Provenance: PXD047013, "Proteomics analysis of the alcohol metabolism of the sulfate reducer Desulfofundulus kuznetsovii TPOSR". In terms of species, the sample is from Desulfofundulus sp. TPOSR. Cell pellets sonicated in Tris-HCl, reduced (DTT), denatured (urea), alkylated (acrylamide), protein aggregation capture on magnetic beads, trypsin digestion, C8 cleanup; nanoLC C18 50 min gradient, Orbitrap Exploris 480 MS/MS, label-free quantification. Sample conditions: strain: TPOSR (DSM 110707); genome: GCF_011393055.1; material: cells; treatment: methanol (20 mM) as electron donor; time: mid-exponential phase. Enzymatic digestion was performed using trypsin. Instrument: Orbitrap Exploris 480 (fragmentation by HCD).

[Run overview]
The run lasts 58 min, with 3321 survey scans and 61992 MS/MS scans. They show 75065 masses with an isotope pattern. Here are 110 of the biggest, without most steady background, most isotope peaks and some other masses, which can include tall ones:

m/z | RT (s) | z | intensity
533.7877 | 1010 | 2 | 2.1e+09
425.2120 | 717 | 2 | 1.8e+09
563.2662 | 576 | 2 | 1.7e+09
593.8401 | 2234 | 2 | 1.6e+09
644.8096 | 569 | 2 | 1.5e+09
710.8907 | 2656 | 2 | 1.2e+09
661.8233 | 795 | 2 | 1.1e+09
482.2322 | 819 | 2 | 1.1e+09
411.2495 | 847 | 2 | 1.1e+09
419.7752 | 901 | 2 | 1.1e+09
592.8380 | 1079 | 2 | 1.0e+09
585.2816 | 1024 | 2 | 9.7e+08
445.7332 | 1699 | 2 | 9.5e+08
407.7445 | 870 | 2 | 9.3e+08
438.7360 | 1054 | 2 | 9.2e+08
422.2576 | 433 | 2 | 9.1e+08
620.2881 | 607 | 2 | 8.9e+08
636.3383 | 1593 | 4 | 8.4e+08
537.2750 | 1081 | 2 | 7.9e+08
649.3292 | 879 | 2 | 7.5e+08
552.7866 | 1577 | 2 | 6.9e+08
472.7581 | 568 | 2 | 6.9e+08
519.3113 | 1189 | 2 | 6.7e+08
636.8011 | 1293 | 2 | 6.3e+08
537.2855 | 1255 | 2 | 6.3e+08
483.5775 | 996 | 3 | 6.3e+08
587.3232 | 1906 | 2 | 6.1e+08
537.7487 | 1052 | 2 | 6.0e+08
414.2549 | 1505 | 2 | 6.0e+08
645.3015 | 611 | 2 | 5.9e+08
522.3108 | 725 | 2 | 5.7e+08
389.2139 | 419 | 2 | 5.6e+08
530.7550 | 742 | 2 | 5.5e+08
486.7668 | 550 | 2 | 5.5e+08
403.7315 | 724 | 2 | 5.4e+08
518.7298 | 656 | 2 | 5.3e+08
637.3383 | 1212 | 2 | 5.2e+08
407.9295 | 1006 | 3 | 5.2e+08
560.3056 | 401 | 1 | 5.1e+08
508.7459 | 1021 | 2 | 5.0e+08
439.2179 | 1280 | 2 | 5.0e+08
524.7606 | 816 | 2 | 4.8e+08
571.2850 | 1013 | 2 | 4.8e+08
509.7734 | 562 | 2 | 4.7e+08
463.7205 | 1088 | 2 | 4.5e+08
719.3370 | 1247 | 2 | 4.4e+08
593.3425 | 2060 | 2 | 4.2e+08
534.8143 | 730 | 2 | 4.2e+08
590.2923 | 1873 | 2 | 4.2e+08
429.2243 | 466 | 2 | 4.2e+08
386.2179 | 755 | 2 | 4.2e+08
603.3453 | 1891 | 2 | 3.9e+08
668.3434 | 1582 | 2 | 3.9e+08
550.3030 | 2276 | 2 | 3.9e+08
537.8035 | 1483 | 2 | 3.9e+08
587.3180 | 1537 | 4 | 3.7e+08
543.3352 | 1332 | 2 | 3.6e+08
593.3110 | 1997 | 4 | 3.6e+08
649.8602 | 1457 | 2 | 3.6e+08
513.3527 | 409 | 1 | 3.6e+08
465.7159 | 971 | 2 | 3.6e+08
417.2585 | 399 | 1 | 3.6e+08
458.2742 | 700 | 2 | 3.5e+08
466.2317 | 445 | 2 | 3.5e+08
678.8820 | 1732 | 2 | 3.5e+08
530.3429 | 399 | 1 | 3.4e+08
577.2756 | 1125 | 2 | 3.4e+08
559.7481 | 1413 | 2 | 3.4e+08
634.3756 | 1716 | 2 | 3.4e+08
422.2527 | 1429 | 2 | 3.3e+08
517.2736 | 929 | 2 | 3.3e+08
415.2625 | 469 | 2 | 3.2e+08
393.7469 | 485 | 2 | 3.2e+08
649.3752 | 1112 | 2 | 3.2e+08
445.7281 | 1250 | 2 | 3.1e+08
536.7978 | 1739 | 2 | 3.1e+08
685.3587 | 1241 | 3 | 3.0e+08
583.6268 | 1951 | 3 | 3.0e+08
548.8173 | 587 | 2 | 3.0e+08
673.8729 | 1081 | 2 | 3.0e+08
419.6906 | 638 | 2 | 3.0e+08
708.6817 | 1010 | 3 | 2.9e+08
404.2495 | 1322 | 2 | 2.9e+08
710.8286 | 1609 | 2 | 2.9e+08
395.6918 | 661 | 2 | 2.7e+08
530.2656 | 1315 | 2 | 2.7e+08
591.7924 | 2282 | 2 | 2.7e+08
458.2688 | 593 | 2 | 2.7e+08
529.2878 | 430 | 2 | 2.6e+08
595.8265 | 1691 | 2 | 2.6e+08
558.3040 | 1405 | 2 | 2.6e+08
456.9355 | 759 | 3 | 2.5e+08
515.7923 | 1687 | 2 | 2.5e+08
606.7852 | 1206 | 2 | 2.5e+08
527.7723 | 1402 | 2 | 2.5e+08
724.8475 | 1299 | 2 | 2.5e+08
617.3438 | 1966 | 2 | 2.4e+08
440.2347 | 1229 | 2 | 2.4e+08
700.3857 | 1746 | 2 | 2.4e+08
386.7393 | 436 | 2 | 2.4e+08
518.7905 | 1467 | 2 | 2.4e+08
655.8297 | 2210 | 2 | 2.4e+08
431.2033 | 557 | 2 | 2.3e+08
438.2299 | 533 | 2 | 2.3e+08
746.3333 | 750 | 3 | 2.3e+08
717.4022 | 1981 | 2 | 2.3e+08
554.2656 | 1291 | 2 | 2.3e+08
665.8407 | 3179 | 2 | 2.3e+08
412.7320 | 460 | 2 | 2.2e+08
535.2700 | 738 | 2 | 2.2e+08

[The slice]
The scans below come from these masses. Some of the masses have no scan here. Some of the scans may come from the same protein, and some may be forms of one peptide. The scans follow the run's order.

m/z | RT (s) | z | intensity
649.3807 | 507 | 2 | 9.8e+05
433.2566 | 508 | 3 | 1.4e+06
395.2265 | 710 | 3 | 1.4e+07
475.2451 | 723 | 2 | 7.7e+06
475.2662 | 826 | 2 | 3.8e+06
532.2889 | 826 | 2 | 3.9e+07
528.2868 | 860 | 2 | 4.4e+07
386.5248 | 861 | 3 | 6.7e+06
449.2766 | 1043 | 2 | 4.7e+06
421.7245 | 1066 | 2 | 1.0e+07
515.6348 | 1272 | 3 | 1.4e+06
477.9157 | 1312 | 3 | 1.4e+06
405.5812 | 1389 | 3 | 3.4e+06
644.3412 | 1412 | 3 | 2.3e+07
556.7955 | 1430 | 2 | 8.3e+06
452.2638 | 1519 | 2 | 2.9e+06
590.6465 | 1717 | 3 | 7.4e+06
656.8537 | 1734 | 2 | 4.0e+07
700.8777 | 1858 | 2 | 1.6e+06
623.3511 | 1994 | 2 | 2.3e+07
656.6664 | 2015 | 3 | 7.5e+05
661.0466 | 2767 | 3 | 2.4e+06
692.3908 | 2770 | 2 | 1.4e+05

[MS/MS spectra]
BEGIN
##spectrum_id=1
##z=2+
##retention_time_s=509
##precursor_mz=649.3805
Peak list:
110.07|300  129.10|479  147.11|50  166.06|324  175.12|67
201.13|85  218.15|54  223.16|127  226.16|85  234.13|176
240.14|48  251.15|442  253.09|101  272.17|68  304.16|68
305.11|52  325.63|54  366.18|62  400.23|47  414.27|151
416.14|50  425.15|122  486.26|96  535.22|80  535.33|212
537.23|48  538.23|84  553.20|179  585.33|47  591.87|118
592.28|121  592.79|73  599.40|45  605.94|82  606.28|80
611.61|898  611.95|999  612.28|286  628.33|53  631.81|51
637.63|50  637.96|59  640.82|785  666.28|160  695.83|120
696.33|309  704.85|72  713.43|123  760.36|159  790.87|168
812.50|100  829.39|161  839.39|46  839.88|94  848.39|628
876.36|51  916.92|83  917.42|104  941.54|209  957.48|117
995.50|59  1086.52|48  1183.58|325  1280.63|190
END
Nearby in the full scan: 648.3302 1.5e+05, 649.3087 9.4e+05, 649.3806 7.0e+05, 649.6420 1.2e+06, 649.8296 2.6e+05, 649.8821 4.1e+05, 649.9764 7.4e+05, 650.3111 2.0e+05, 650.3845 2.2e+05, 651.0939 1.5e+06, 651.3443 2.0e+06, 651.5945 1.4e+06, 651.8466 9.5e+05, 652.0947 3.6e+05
Call: DLKEVNGKPVAK
Posterior probability: 90%
Explained peaks:
  129.10 y1-H2O
  147.11 y1
  201.13 a2
  218.15 y2
  414.27 y4
  486.26 b4
  535.33 y10++
  585.33 b5
  591.87 y11++
  599.40 y6
  713.43 y7
  812.50 y8
  941.54 y9

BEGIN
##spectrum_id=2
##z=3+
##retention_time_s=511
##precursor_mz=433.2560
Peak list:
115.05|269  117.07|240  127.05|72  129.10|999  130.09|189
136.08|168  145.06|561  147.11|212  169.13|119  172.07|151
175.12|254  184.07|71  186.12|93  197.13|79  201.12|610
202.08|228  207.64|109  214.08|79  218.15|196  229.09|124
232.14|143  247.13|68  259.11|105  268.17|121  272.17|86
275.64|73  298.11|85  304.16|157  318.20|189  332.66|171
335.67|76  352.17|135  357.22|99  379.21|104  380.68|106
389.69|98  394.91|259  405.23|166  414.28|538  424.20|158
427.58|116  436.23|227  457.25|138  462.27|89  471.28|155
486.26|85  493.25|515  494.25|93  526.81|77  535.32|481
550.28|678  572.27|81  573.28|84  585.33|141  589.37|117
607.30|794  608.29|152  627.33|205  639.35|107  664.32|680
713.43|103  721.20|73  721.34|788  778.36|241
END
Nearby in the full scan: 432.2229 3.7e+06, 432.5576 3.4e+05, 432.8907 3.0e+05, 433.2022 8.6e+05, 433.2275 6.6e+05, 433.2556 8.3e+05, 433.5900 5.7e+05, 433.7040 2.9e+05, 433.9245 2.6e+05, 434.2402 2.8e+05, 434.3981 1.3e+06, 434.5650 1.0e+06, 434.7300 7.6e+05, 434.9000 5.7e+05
The same neutral mass as scan 1, at another charge and at about the same time. Recurring here: that scan's b4, b5, y1, y2, y4, y7 and y10++.
Call: DLKEVNGKPVAK
Posterior probability: 99%
Explained peaks:
  129.10 y1-H2O
  130.09 y1-NH3
  147.11 y1
  201.12 a2
  207.64 y4++
  218.15 y2
  268.17 internal-PVA
  357.22 b3
  394.91 y11+++
  414.28 y4
  427.58 p-NH3+++
  462.27 y9-H2O++
  471.28 y9++
  486.26 b4
  526.81 y10-NH3++
  535.32 y10++
  585.33 b5
  713.43 y7

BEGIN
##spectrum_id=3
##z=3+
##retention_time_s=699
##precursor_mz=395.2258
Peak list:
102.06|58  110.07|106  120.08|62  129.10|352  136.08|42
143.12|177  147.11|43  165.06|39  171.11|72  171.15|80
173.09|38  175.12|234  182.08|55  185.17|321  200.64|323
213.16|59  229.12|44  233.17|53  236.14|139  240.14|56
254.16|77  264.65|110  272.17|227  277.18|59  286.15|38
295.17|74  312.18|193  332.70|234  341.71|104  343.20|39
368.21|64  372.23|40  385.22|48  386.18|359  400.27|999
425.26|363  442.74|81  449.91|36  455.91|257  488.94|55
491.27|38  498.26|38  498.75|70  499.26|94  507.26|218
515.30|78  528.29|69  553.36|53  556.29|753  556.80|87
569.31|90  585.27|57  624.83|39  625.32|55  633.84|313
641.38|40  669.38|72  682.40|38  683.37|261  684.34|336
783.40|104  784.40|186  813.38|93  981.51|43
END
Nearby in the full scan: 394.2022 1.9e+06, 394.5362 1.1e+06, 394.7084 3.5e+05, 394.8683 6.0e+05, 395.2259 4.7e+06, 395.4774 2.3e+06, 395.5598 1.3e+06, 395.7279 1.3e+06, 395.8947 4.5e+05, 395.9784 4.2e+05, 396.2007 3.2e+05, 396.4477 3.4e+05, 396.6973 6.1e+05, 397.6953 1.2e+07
Call: GRGDLGLDPRK
Posterior probability: 99%
Explained peaks:
  129.10 y1-H2O
  147.11 y1
  200.64 y3++
  343.20 y6++
  386.18 b4
  400.27 y3
  498.26 y4-NH3
  499.26 b5
  515.30 y4
  528.29 a6
  556.29 b6
  641.38 a7
  669.38 b7
  784.40 b8

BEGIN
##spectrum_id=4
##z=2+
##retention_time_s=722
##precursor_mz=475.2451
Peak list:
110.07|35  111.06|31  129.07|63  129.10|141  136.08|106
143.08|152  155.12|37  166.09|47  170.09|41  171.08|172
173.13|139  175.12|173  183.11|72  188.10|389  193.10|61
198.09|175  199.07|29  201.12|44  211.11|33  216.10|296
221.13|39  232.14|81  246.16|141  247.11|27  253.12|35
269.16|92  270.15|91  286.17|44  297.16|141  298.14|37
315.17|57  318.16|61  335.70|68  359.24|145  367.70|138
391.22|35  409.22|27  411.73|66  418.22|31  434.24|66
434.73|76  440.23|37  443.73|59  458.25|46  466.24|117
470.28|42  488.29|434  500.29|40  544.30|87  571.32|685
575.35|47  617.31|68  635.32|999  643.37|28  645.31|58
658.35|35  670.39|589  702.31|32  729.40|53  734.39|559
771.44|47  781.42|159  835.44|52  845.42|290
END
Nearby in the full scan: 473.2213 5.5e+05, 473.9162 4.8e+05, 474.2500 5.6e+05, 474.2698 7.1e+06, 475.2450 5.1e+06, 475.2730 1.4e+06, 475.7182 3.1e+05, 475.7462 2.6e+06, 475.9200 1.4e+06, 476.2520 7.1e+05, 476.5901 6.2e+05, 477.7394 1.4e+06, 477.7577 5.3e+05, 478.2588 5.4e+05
Call: NTVM[Oxidation]EIAR
Posterior probability: 99%
Explained peaks:
  173.13 internal-TV-CO
  175.12 y1
  183.11 internal-TV-H2O
  188.10 a2
  198.09 b2-H2O
  199.07 b2-NH3
  201.12 internal-TV
  216.10 b2
  246.16 y2
  247.11 internal-VM[Oxidation]
  286.17 y5-CH4SO++
  297.16 b3-H2O
  298.14 b3-NH3
  315.17 b3
  318.16 y5++
  335.70 y6-CH4SO++
  359.24 y3
  367.70 y6++
  409.22 y7-H2O++
  418.22 y7++
  466.24 p-H2O++
  470.28 y4-H2O
  488.29 y4
  571.32 y5-CH4SO
  617.31 y5-H2O
  635.32 y5
  670.39 y6-CH4SO
  734.39 y6
  771.44 y7-CH4SO
  835.44 y7

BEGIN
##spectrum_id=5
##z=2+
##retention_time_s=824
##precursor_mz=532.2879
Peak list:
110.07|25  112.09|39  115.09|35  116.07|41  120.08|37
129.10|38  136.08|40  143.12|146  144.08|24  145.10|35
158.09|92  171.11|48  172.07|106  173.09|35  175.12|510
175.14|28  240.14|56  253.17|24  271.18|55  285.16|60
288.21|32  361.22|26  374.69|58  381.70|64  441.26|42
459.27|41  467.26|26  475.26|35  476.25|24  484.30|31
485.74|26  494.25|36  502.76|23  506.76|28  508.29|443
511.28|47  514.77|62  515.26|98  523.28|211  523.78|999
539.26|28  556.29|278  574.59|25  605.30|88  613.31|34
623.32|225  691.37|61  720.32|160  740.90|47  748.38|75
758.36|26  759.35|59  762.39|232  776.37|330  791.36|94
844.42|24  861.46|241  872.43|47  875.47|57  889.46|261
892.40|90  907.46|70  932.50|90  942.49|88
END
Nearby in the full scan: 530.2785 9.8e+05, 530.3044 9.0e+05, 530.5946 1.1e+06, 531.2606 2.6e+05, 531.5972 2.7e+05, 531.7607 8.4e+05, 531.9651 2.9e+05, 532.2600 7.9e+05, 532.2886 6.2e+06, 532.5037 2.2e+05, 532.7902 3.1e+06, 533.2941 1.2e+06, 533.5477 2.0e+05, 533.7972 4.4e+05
Call: NGLRDGYIR
Posterior probability: 99%
Explained peaks:
  112.09 imm(R-NH3)
  136.08 imm(Y)
  143.12 internal-GL-CO
  144.08 a2
  158.09 y1-NH3
  171.11 internal-GL
  172.07 b2
  175.12 y1
  271.18 y2-NH3
  285.16 b3
  288.21 y2
  381.70 y6-NH3++
  441.26 b4
  475.26 y8++
  508.29 y4
  523.28 p-H2O++
  523.78 p-NH3++
  539.26 b5-NH3
  556.29 b5
  613.31 b6
  623.32 y5
  748.38 a7
  758.36 b7-H2O
  759.35 b7-NH3
  762.39 y6-NH3
  776.37 b7
  861.46 a8
  872.43 b8-NH3
  875.47 y7-NH3
  889.46 b8
  932.50 y8-NH3

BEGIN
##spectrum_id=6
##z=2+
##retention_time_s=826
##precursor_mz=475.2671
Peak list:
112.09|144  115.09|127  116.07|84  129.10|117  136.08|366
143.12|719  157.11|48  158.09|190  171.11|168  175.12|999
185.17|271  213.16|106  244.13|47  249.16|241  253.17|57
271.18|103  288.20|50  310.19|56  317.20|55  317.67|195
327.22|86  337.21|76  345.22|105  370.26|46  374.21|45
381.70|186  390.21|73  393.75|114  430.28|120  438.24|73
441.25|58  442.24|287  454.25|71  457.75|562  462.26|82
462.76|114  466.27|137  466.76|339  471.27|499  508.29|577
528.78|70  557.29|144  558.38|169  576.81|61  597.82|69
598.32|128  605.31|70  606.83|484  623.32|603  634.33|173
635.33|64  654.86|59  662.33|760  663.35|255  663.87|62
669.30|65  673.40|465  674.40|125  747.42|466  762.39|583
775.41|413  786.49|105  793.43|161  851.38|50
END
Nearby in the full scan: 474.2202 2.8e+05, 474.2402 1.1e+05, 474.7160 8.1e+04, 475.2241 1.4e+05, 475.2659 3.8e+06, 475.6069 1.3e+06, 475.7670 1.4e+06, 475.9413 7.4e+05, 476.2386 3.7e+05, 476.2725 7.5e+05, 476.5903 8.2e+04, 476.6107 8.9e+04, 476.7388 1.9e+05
Relative to scan 5, this peptide measures about 114.04 Da lighter. The two peak together, so the shorter may have broken off the longer in the ion source. Recurring here: scan 5's y1, y2, y4 and y5. Moved by the same mass: that scan's b3 to 171.11 (b2 here), b4 to 327.22 (b3 here), b5 to 442.24 (b4 here), b7 to 662.33 (b6 here), b8 to 775.41 (b7 here).
Call: GLRDGYIR
Posterior probability: 98%
Explained peaks:
  112.09 imm(R-NH3)
  136.08 imm(Y)
  143.12 a2
  157.11 y1-H2O
  158.09 y1-NH3
  171.11 b2
  175.12 y1
  271.18 y2-NH3
  288.20 y2
  310.19 b3-NH3
  327.22 b3
  381.70 y6-NH3++
  390.21 y6++
  438.24 y7-NH3++
  442.24 b4
  466.76 p-NH3++
  508.29 y4
  605.31 y5-H2O
  623.32 y5
  634.33 a6
  662.33 b6
  747.42 a7
  762.39 y6-NH3
  775.41 b7

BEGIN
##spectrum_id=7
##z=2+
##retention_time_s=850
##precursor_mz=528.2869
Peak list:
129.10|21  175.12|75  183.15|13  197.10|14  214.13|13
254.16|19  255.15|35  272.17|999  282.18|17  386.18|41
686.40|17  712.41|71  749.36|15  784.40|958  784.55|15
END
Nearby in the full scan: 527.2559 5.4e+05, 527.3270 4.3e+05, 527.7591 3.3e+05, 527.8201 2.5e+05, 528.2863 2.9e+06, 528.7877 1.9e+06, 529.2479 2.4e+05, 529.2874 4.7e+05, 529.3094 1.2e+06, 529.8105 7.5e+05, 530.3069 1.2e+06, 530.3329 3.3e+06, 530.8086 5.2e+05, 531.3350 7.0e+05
Relative to scan 3, this peptide measures about 128.10 Da lighter. The peaks in common include scan 3's b4 and b8. Moved by the same mass: that scan's y3 to 272.17 (y2 here).
Call: GRGDLGLDPR
Posterior probability: 90%
Explained peaks:
  175.12 y1
  197.10 b2-NH3
  214.13 b2
  254.16 y2-H2O
  255.15 y2-NH3
  272.17 y2
  386.18 b4
  784.40 b8

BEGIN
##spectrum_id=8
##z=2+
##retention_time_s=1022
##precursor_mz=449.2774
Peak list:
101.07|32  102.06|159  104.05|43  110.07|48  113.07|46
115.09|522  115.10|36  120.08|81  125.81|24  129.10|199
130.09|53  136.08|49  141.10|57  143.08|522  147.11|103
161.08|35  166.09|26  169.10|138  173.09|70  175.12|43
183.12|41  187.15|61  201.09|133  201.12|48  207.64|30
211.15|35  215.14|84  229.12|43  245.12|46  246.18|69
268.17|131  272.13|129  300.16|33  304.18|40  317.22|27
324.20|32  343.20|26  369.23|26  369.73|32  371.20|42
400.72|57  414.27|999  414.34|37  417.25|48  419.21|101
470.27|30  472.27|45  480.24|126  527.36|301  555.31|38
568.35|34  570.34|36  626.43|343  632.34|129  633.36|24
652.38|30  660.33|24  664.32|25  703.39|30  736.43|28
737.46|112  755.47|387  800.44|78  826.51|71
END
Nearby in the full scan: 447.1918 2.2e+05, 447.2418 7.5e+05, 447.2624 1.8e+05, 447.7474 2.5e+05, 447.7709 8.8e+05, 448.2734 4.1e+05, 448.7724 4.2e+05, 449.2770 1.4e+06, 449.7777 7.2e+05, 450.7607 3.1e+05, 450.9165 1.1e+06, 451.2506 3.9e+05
Call: AAEVIPAVK
Posterior probability: 99%
Explained peaks:
  102.06 imm(E)
  115.09 a2
  129.10 y1-H2O
  130.09 y1-NH3
  141.10 internal-PA-CO
  143.08 b2
  147.11 y1
  169.10 internal-PA
  173.09 internal-AE-CO
  201.09 internal-AE
  201.12 internal-EV-CO
  207.64 y4++
  211.15 internal-IP
  229.12 internal-EV
  246.18 y2
  268.17 internal-PAV
  272.13 b3
  317.22 y3
  343.20 a4
  369.23 y7-H2O++
  371.20 b4
  414.27 y4
  527.36 y5
  626.43 y6
  737.46 y7-H2O
  755.47 y7
  826.51 y8

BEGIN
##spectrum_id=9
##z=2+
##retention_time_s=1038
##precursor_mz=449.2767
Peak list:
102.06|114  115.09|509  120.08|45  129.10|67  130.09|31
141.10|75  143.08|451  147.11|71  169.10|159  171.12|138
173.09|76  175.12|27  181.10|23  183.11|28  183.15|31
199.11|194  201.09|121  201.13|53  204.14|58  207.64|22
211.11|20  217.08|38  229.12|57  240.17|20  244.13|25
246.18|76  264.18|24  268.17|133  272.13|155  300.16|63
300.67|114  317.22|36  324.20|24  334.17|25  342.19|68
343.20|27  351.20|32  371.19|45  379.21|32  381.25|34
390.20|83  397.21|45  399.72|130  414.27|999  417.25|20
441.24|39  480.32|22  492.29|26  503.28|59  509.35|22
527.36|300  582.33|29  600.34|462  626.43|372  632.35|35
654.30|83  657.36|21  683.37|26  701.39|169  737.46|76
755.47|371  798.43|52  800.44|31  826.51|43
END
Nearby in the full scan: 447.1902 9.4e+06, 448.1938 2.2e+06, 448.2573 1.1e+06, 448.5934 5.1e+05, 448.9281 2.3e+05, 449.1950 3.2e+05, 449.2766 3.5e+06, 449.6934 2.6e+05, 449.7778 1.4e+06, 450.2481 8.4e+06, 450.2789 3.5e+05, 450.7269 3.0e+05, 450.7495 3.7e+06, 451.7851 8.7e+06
Same precursor as scan 8 and at about the same time. Shared peaks include that scan's y2, y3, y4, y4++, y5, y6, y7 and y8.
Call: AAEVIPAVK
Posterior probability: 99%
Explained peaks:
  102.06 imm(E)
  115.09 a2
  129.10 y1-H2O
  130.09 y1-NH3
  141.10 internal-PA-CO
  143.08 b2
  147.11 y1
  169.10 internal-PA
  171.12 internal-AV
  173.09 internal-AE-CO
  201.09 internal-AE
  201.13 internal-EV-CO
  207.64 y4++
  211.11 internal-EV-H2O
  229.12 internal-EV
  244.13 a3
  246.18 y2
  264.18 y5++
  268.17 internal-PAV
  272.13 b3
  300.16 internal-AEV
  317.22 y3
  343.20 a4
  371.19 b4
  381.25 internal-VIPA
  414.27 y4
  527.36 y5
  626.43 y6
  737.46 y7-H2O
  755.47 y7
  826.51 y8

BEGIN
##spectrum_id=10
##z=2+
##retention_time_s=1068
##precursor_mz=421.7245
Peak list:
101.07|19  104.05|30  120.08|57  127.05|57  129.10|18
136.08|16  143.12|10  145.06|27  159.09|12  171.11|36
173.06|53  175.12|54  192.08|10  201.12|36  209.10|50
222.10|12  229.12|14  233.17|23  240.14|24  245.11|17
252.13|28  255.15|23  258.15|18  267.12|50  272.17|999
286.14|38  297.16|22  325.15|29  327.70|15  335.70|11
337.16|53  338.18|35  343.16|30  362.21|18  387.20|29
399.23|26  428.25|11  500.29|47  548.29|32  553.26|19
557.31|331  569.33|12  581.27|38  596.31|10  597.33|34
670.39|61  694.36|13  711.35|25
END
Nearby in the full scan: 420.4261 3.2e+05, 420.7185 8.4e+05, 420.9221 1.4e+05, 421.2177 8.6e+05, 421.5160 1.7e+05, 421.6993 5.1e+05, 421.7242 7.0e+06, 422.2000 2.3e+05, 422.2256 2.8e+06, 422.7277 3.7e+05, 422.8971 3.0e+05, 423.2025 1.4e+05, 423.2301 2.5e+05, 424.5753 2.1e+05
Relative to scan 7, the neutral mass is about 213.12 Da lighter. Recurring here: scan 7's y1 and y2. Shifted by that mass: that scan's b4 to 173.06 (b2 here).
Call: GDLGLDPR
Posterior probability: 99%
Explained peaks:
  143.12 internal-LG-CO
  145.06 a2
  171.11 internal-LG
  173.06 b2
  175.12 y1
  201.12 internal-DL-CO
  229.12 internal-DL
  255.15 y2-NH3
  258.15 a3
  272.17 y2
  286.14 b3
  325.15 b4-H2O
  335.70 y6++
  343.16 b4
  387.20 y3
  399.23 internal-DLGL
  500.29 y4
  553.26 b6-H2O
  557.31 y5
  670.39 y6

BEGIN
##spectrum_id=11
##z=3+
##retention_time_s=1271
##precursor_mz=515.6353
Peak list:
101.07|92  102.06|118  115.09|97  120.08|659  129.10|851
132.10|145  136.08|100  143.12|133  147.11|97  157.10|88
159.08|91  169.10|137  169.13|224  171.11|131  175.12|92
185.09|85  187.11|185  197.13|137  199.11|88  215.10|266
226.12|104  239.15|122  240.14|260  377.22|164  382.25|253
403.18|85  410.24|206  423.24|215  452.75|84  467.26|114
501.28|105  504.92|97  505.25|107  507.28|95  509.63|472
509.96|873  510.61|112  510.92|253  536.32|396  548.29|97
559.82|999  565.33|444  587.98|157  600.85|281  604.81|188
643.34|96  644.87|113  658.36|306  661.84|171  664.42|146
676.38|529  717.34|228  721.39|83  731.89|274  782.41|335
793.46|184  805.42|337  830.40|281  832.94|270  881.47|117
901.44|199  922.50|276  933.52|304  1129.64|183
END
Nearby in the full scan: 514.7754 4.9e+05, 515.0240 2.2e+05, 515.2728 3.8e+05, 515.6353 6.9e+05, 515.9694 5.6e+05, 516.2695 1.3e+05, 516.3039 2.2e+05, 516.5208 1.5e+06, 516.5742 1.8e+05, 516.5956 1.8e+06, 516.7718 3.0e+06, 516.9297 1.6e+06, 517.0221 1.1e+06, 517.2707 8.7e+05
Call: QKGIPVEEKLFTR
Posterior probability: 99%
Explained peaks:
  101.07 a1
  102.06 imm(E)
  120.08 imm(F)
  175.12 y1
  239.15 b2-H2O
  240.14 b2-NH3
  410.24 b4-NH3
  423.24 y3
  452.75 y7-H2O++
  509.63 p-H2O+++
  509.96 p-NH3+++
  536.32 y4
  559.82 y9++
  644.87 y11++
  664.42 y5
  793.46 y6
  881.47 b8
  922.50 y7

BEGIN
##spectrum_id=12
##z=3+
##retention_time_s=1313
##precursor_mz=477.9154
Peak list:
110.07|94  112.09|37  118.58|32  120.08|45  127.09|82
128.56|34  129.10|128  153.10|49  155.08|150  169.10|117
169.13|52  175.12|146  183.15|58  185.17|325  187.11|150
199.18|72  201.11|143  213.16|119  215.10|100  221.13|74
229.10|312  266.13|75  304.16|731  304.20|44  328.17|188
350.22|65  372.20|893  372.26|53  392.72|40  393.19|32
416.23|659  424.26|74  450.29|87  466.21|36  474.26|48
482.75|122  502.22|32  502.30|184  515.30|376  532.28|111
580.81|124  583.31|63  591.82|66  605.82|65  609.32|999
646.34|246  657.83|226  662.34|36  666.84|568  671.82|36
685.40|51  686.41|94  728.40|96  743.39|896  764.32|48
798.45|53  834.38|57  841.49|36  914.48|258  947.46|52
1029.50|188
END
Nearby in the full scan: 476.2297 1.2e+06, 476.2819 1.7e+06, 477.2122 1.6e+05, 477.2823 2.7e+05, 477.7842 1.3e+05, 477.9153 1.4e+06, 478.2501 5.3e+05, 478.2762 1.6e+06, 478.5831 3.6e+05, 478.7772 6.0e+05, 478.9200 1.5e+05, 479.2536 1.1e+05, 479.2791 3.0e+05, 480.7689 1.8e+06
Call: VDGPVIFREDER
Posterior probability: 99%
Explained peaks:
  112.09 imm(R-NH3)
  120.08 imm(F)
  175.12 y1
  187.11 a2
  215.10 b2
  304.16 y2
  482.75 y7++
  532.28 y8++
  580.81 y9++
  609.32 y10++
  657.83 y11-H2O++
  666.84 y11++
  728.40 b7
  834.38 y6-NH3
  947.46 y7-NH3

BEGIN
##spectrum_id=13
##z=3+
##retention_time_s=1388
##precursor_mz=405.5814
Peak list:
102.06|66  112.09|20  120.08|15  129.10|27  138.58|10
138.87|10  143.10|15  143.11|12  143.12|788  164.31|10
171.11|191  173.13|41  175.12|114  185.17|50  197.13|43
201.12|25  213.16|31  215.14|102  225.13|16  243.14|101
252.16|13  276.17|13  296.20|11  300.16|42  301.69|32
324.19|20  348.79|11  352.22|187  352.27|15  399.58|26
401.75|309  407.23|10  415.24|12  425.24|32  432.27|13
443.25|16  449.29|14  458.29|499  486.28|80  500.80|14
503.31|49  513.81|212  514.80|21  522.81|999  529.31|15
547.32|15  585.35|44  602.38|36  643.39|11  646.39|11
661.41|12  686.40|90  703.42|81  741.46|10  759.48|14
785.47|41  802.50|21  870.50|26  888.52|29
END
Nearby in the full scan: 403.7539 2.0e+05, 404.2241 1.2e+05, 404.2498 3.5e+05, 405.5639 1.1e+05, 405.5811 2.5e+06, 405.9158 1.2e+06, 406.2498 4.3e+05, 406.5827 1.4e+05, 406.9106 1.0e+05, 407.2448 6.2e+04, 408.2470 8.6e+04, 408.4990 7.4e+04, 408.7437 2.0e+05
Call: GLELVTVATRR
Posterior probability: 99%
Explained peaks:
  102.06 imm(E)
  112.09 imm(R-NH3)
  143.12 a2
  171.11 b2
  173.13 internal-VT-CO
  175.12 y1
  185.17 internal-LV-CO
  201.12 internal-VT
  213.16 internal-LV
  215.14 internal-LE-CO
  225.13 internal-LE-H2O
  243.14 internal-LE
  252.16 y4++
  300.16 b3
  301.69 y5++
  352.22 y6++
  399.58 p-H2O+++
  401.75 y7++
  415.24 y3-NH3
  432.27 y3
  443.25 internal-ELVT
  449.29 y8-H2O++
  458.29 y8++
  486.28 y4-NH3
  503.31 y4
  513.81 y9-H2O++
  522.81 y9++
  585.35 y5-NH3
  602.38 y5
  686.40 y6-NH3
  703.42 y6
  785.47 y7-NH3
  802.50 y7

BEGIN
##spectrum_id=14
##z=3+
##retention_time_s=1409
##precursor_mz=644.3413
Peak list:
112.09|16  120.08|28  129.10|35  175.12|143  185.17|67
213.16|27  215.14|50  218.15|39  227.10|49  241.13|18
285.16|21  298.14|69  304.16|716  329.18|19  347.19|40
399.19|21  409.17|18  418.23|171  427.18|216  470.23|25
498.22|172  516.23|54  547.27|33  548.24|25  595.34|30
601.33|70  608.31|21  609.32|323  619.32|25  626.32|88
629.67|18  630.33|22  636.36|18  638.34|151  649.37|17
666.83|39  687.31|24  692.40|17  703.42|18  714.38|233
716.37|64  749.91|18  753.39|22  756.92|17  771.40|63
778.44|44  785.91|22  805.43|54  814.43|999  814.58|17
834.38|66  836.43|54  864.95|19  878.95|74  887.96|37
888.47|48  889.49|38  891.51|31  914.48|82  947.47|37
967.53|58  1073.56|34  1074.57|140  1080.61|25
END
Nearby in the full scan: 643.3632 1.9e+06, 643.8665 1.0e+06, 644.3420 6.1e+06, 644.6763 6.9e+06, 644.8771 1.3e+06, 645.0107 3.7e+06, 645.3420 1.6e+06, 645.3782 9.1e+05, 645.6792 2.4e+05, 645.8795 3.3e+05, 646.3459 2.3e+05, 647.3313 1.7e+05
Compared with scan 12, this peptide measures about 499.28 Da heavier. The peaks in common include that scan's y1, y2, y10++ and y11++. Shifted by that mass: scan 12's b2 to 714.38 (b6 here).
Call: ELTRVDGPVIFREDER
Posterior probability: 99%
Explained peaks:
  112.09 imm(R-NH3)
  120.08 imm(F)
  175.12 y1
  185.17 internal-VI-CO
  213.16 internal-VI
  215.14 a2
  304.16 y2
  548.24 y4
  601.33 y15+++
  609.32 y10++
  638.34 p-H2O+++
  666.83 y11++
  687.31 y5-NH3
  692.40 b12++
  714.38 b6
  716.37 y12++
  753.39 b7-H2O
  756.92 b13++
  771.40 b7
  785.91 y13-NH3++
  805.43 b14-H2O++
  814.43 b14++
  834.38 y6-NH3
  836.43 y14-NH3++
  878.95 b15++
  947.47 y7-NH3
  967.53 b9
  1080.61 b10

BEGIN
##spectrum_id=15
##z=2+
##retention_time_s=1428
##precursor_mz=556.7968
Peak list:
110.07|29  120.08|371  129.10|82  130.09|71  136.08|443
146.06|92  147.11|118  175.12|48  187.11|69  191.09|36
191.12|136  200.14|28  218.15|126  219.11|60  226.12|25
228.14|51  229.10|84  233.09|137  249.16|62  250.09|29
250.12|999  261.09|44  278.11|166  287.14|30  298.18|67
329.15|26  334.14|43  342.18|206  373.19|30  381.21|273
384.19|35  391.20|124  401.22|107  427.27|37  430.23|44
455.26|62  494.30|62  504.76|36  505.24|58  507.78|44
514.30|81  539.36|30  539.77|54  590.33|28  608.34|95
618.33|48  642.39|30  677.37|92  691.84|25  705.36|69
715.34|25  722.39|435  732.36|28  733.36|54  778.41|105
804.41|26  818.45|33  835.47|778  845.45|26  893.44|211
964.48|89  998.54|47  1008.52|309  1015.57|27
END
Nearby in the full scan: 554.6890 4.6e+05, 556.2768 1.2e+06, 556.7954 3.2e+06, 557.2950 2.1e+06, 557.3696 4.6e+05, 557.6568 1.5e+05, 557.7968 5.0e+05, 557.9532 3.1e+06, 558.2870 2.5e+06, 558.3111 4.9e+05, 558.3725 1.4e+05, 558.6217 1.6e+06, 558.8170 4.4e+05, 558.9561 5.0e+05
Call: NYLNNIYAK
Posterior probability: 90%
Explained peaks:
  129.10 y1-H2O
  130.09 y1-NH3
  136.08 imm(Y)
  147.11 y1
  200.14 y2-H2O
  218.15 y2
  228.14 internal-LN
  229.10 internal-NN
  250.12 a2
  261.09 b2-NH3
  278.11 b2
  342.18 internal-LNN
  373.19 b3-H2O
  381.21 y3
  391.20 b3
  455.26 internal-LNNI
  494.30 y4
  505.24 b4
  608.34 y5
  705.36 y6-NH3
  722.39 y6
  818.45 y7-NH3
  835.47 y7
  998.54 y8

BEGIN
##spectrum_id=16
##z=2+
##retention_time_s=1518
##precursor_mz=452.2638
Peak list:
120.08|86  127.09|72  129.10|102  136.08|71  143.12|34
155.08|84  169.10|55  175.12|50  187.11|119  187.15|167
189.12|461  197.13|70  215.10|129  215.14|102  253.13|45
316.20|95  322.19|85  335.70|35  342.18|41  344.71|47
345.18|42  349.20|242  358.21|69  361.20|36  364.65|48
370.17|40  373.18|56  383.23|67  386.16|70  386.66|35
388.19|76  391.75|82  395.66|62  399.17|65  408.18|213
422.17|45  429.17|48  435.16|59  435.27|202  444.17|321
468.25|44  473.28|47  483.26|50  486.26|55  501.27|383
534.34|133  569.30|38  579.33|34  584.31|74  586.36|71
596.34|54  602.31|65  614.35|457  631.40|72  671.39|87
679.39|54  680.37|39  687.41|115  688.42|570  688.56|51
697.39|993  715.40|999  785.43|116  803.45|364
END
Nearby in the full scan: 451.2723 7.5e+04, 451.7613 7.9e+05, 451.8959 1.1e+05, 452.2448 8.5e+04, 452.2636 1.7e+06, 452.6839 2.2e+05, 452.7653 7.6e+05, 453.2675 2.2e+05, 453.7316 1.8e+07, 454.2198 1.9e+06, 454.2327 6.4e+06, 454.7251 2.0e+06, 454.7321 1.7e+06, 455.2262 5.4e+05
Call: VDGPVIFR at M+1
Posterior probability: 99%
Explained peaks:
  120.08 imm(F)
  175.12 y1
  187.11 a2
  215.10 b2
  316.20 y5++
  322.19 y2
  344.71 y6++
  435.27 y3
  468.25 b5
  534.34 y4
  631.40 y5
  671.39 y6-NH3
  688.42 y6
  785.43 y7-H2O
  803.45 y7

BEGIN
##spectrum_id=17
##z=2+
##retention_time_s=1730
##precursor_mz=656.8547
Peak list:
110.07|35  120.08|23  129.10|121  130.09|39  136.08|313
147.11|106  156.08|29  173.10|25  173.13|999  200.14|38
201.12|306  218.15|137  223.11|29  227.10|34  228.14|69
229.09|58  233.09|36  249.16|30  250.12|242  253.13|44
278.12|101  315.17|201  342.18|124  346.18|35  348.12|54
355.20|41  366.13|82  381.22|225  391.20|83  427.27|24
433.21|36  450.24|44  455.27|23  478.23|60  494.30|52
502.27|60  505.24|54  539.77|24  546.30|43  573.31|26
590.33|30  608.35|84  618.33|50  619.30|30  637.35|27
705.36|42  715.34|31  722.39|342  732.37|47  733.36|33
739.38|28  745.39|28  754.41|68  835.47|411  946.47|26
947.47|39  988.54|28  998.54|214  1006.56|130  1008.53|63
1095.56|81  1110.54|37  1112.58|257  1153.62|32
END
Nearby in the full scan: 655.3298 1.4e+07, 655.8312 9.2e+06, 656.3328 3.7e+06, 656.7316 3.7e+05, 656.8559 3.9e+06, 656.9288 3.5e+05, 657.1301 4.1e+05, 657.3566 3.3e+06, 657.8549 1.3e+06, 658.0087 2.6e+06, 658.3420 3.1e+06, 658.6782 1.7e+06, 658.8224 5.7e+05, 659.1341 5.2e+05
Compared with scan 15, this peptide measures about 200.12 Da heavier. The peaks in common include that scan's y1, y2, y3, y4, y5, y6, y7 and y8. Moved by the same mass: that scan's b2 to 478.23 (b4 here), b4 to 705.36 (b6 here).
Call: SLNYLNNIYAK
Posterior probability: 99%
Explained peaks:
  129.10 y1-H2O
  130.09 y1-NH3
  136.08 imm(Y)
  147.11 y1
  173.13 a2
  200.14 y2-H2O
  201.12 b2
  218.15 y2
  228.14 internal-LN
  229.09 internal-NN
  250.12 internal-NY-CO
  278.12 internal-NY
  315.17 b3
  342.18 internal-LNN
  381.22 y3
  391.20 internal-LNY
  450.24 a4
  455.27 internal-LNNI
  478.23 b4
  494.30 y4
  505.24 internal-NYLN
  573.31 b5-H2O
  608.35 y5
  705.36 b6
  722.39 y6
  835.47 y7
  998.54 y8
  1095.56 b9
  1112.58 y9

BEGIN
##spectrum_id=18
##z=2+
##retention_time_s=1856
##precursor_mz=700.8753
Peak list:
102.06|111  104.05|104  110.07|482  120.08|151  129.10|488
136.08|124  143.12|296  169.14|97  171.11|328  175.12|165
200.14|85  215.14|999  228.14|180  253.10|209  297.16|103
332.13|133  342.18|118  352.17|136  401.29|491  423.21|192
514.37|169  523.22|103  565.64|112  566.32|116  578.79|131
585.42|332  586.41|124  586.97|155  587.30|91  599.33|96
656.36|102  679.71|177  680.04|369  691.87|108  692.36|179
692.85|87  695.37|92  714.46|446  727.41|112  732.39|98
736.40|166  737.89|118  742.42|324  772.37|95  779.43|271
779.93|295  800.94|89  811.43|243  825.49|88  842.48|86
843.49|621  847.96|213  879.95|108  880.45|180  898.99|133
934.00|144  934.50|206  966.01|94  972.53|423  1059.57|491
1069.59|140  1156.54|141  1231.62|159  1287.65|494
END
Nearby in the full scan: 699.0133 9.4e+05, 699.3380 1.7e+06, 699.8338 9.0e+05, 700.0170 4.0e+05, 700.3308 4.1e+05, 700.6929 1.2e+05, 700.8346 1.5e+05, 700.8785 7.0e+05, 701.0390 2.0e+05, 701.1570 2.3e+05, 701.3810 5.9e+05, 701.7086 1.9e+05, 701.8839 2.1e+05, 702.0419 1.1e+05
Call: IGGNSEEEAIRIL
Posterior probability: 99%
Explained peaks:
  102.06 imm(E)
  143.12 a2
  171.11 b2
  200.14 a3
  228.14 b3
  342.18 b4
  401.29 y3
  514.37 y4
  578.79 b11++
  585.42 y5
  587.30 y10++
  691.87 p-H2O++
  692.36 p-NH3++
  714.46 y6
  825.49 y7-H2O
  843.49 y7
  972.53 y8
  1059.57 y9
  1156.54 b11
  1287.65 y12

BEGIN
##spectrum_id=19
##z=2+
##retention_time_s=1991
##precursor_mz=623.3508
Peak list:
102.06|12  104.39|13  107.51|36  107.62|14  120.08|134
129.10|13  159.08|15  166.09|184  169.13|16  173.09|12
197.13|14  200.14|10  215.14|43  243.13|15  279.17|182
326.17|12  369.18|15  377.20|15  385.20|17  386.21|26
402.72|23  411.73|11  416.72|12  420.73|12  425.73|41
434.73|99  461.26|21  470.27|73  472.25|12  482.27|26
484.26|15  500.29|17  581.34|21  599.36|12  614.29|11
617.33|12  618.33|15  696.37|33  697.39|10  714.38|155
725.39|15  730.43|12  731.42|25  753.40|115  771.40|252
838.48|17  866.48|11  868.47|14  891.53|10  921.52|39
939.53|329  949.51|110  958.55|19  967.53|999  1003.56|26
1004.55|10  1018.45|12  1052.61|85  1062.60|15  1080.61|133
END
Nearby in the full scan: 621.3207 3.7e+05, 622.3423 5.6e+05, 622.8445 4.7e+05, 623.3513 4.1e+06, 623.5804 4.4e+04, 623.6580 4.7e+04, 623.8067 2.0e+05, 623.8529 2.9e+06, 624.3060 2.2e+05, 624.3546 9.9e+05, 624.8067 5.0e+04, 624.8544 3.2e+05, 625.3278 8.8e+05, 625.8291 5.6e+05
Relative to scan 14, this peptide measures about 685.32 Da lighter. The peaks in common include scan 14's b6, b7, b9 and b10.
Call: ELTRVDGPVIF
Posterior probability: 99%
Explained peaks:
  102.06 a1
  120.08 imm(F)
  166.09 y1
  169.13 internal-PV-CO
  197.13 internal-PV
  215.14 a2
  243.13 b2
  279.17 y2
  326.17 b3-H2O
  377.20 b7-H2O++
  386.21 b7++
  425.73 b8-H2O++
  434.73 b8++
  472.25 internal-TRVD
  482.27 b4-H2O
  500.29 b4
  581.34 b5-H2O
  599.36 b5
  696.37 b6-H2O
  714.38 b6
  753.40 b7-H2O
  771.40 b7
  939.53 a9
  949.51 b9-H2O
  967.53 b9
  1003.56 y9
  1052.61 a10
  1062.60 b10-H2O
  1080.61 b10

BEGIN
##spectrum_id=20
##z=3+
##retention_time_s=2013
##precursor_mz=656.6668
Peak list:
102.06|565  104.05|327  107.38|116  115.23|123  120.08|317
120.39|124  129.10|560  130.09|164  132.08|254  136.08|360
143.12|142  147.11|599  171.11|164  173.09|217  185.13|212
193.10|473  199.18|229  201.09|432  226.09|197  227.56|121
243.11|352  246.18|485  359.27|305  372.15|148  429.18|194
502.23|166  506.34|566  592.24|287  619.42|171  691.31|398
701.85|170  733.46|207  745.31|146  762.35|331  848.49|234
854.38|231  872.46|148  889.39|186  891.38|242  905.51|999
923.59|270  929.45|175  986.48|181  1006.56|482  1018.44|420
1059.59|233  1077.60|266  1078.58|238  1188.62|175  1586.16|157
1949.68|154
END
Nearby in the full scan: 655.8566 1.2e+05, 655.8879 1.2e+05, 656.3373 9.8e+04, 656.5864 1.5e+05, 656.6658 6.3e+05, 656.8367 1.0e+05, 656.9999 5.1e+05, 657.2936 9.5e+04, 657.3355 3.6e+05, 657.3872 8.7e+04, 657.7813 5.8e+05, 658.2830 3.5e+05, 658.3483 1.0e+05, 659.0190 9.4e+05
Call: NQEGYVAEATGDNIFIVK
Posterior probability: 99%
Explained peaks:
  102.06 imm(E)
  120.08 imm(F)
  129.10 y1-H2O
  130.09 y1-NH3
  136.08 imm(Y)
  143.12 internal-VA-CO
  147.11 y1
  171.11 internal-VA
  173.09 internal-AT
  201.09 internal-AE
  226.09 b2-NH3
  243.11 b2
  246.18 y2
  359.27 y3
  372.15 b3
  429.18 b4
  506.34 y4
  592.24 b5
  619.42 y5
  691.31 b6
  733.46 y6
  745.31 b7-NH3
  762.35 b7
  848.49 y7
  891.38 b8
  905.51 y8
  1006.56 y9
  1059.59 y10-H2O
  1077.60 y10
  1188.62 y11-H2O

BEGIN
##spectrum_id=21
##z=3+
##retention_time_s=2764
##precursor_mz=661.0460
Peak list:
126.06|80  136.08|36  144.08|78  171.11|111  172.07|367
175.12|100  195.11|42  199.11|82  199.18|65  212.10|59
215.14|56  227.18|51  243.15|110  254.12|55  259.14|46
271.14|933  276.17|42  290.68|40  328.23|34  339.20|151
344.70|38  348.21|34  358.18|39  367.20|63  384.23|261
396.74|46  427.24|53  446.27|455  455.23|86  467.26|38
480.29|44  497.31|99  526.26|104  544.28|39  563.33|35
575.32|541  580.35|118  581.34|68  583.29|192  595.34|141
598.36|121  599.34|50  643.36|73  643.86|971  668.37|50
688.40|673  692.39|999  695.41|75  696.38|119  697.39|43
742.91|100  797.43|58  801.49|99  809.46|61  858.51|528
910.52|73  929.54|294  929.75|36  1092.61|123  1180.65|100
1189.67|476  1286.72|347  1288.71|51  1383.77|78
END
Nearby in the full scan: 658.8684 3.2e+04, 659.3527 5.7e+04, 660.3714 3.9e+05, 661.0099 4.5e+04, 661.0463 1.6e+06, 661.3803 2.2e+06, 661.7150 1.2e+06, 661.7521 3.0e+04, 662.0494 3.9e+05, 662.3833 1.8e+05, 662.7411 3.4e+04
Call: NGVLITPPPYAGILEGITR
Posterior probability: 99%
Explained peaks:
  136.08 imm(Y)
  144.08 a2
  171.11 internal-GI
  172.07 b2
  175.12 y1
  195.11 internal-PP
  199.11 internal-TP
  199.18 internal-LI-CO
  215.14 internal-IT
  227.18 internal-LI
  243.15 a3
  254.12 b3-NH3
  259.14 y2-NH3
  271.14 b3
  276.17 y2
  328.23 internal-LIT
  344.70 y6++
  358.18 internal-PPY
  367.20 b4-NH3
  384.23 b4
  446.27 y4
  455.23 internal-PPPY
  480.29 b5-NH3
  497.31 b5
  575.32 y5
  580.35 b6-H2O
  583.29 internal-PPPYAG
  595.34 y11++
  598.36 b6
  643.86 y12++
  688.40 y6
  692.39 y13++
  695.41 b7
  742.91 y14++
  801.49 y7
  858.51 y8
  929.54 y9
  1092.61 y10
  1180.65 b12
  1189.67 y11
  1286.72 y12
  1383.77 y13

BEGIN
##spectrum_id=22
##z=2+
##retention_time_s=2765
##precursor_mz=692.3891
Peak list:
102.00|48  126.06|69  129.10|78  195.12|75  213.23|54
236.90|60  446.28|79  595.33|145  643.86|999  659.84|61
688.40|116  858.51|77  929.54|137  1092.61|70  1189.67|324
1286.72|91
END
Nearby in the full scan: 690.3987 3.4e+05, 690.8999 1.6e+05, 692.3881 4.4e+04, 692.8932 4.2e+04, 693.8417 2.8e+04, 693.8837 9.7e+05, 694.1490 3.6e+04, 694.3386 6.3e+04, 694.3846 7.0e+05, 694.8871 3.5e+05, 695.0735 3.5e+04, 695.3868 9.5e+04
Relative to scan 21, the neutral mass is about 597.35 Da lighter. Shared peaks include that scan's y6, y8, y9, y10, y11, y11++, y12 and y12++.
Call: PPPYAGILEGITR
Posterior probability: 99%
Explained peaks:
  195.12 b2
  446.28 y4
  595.33 y11++
  643.86 y12++
  688.40 y6
  858.51 y8
  929.54 y9
  1092.61 y10
  1189.67 y11
  1286.72 y12

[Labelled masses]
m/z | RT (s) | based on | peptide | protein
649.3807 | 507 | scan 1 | DLKEVNGKPVAK | Nicotinate phosphoribosyltransferase (A0A1M6KG07)
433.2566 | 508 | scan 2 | DLKEVNGKPVAK | Nicotinate phosphoribosyltransferase (A0A1M6KG07)
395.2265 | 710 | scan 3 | GRGDLGLDPRK | ilvE
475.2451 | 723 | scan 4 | NTVM[Oxidation]EIAR | ilvE
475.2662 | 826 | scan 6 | GLRDGYIR | ilvE
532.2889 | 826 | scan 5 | NGLRDGYIR | ilvE
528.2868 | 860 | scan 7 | GRGDLGLDPR | ilvE
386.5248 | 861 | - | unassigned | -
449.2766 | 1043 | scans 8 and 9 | AAEVIPAVK | ilvE
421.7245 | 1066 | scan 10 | GDLGLDPR | ilvE
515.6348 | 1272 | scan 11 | QKGIPVEEKLFTR | ilvE
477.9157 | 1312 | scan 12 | VDGPVIFREDER | ilvE
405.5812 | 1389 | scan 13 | GLELVTVATRR | ilvE
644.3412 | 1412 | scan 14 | ELTRVDGPVIFREDER | ilvE
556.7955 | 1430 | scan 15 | NYLNNIYAK | ilvE
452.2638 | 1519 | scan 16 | VDGPVIFR at M+1 | ilvE
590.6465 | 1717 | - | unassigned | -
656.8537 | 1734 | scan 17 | SLNYLNNIYAK | ilvE
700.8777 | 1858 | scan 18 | IGGNSEEEAIRIL | Succinyl-CoA synthetase subunit beta (A0A6N7ISM7)
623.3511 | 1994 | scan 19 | ELTRVDGPVIF | ilvE
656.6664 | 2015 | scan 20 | NQEGYVAEATGDNIFIVK | ilvE
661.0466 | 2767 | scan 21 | NGVLITPPPYAGILEGITR | ilvE
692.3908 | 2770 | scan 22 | PPPYAGILEGITR | ilvE

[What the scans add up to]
- Scans 3, 4, 5, 6, 7, 8, 9, 10, 11, 12, 13, 14, 15, 16, 17, 19, 20, 21 and 22: 18 peptides of Branched-chain-amino-acid aminotransferase (ilvE, A0A1M6E5K7, Desulfofundulus thermosubterraneus). These scans cover residues 82-90, 96-106, 130-140, 152-162, 177-234, 249-257 and 281-296 of its 302 residues.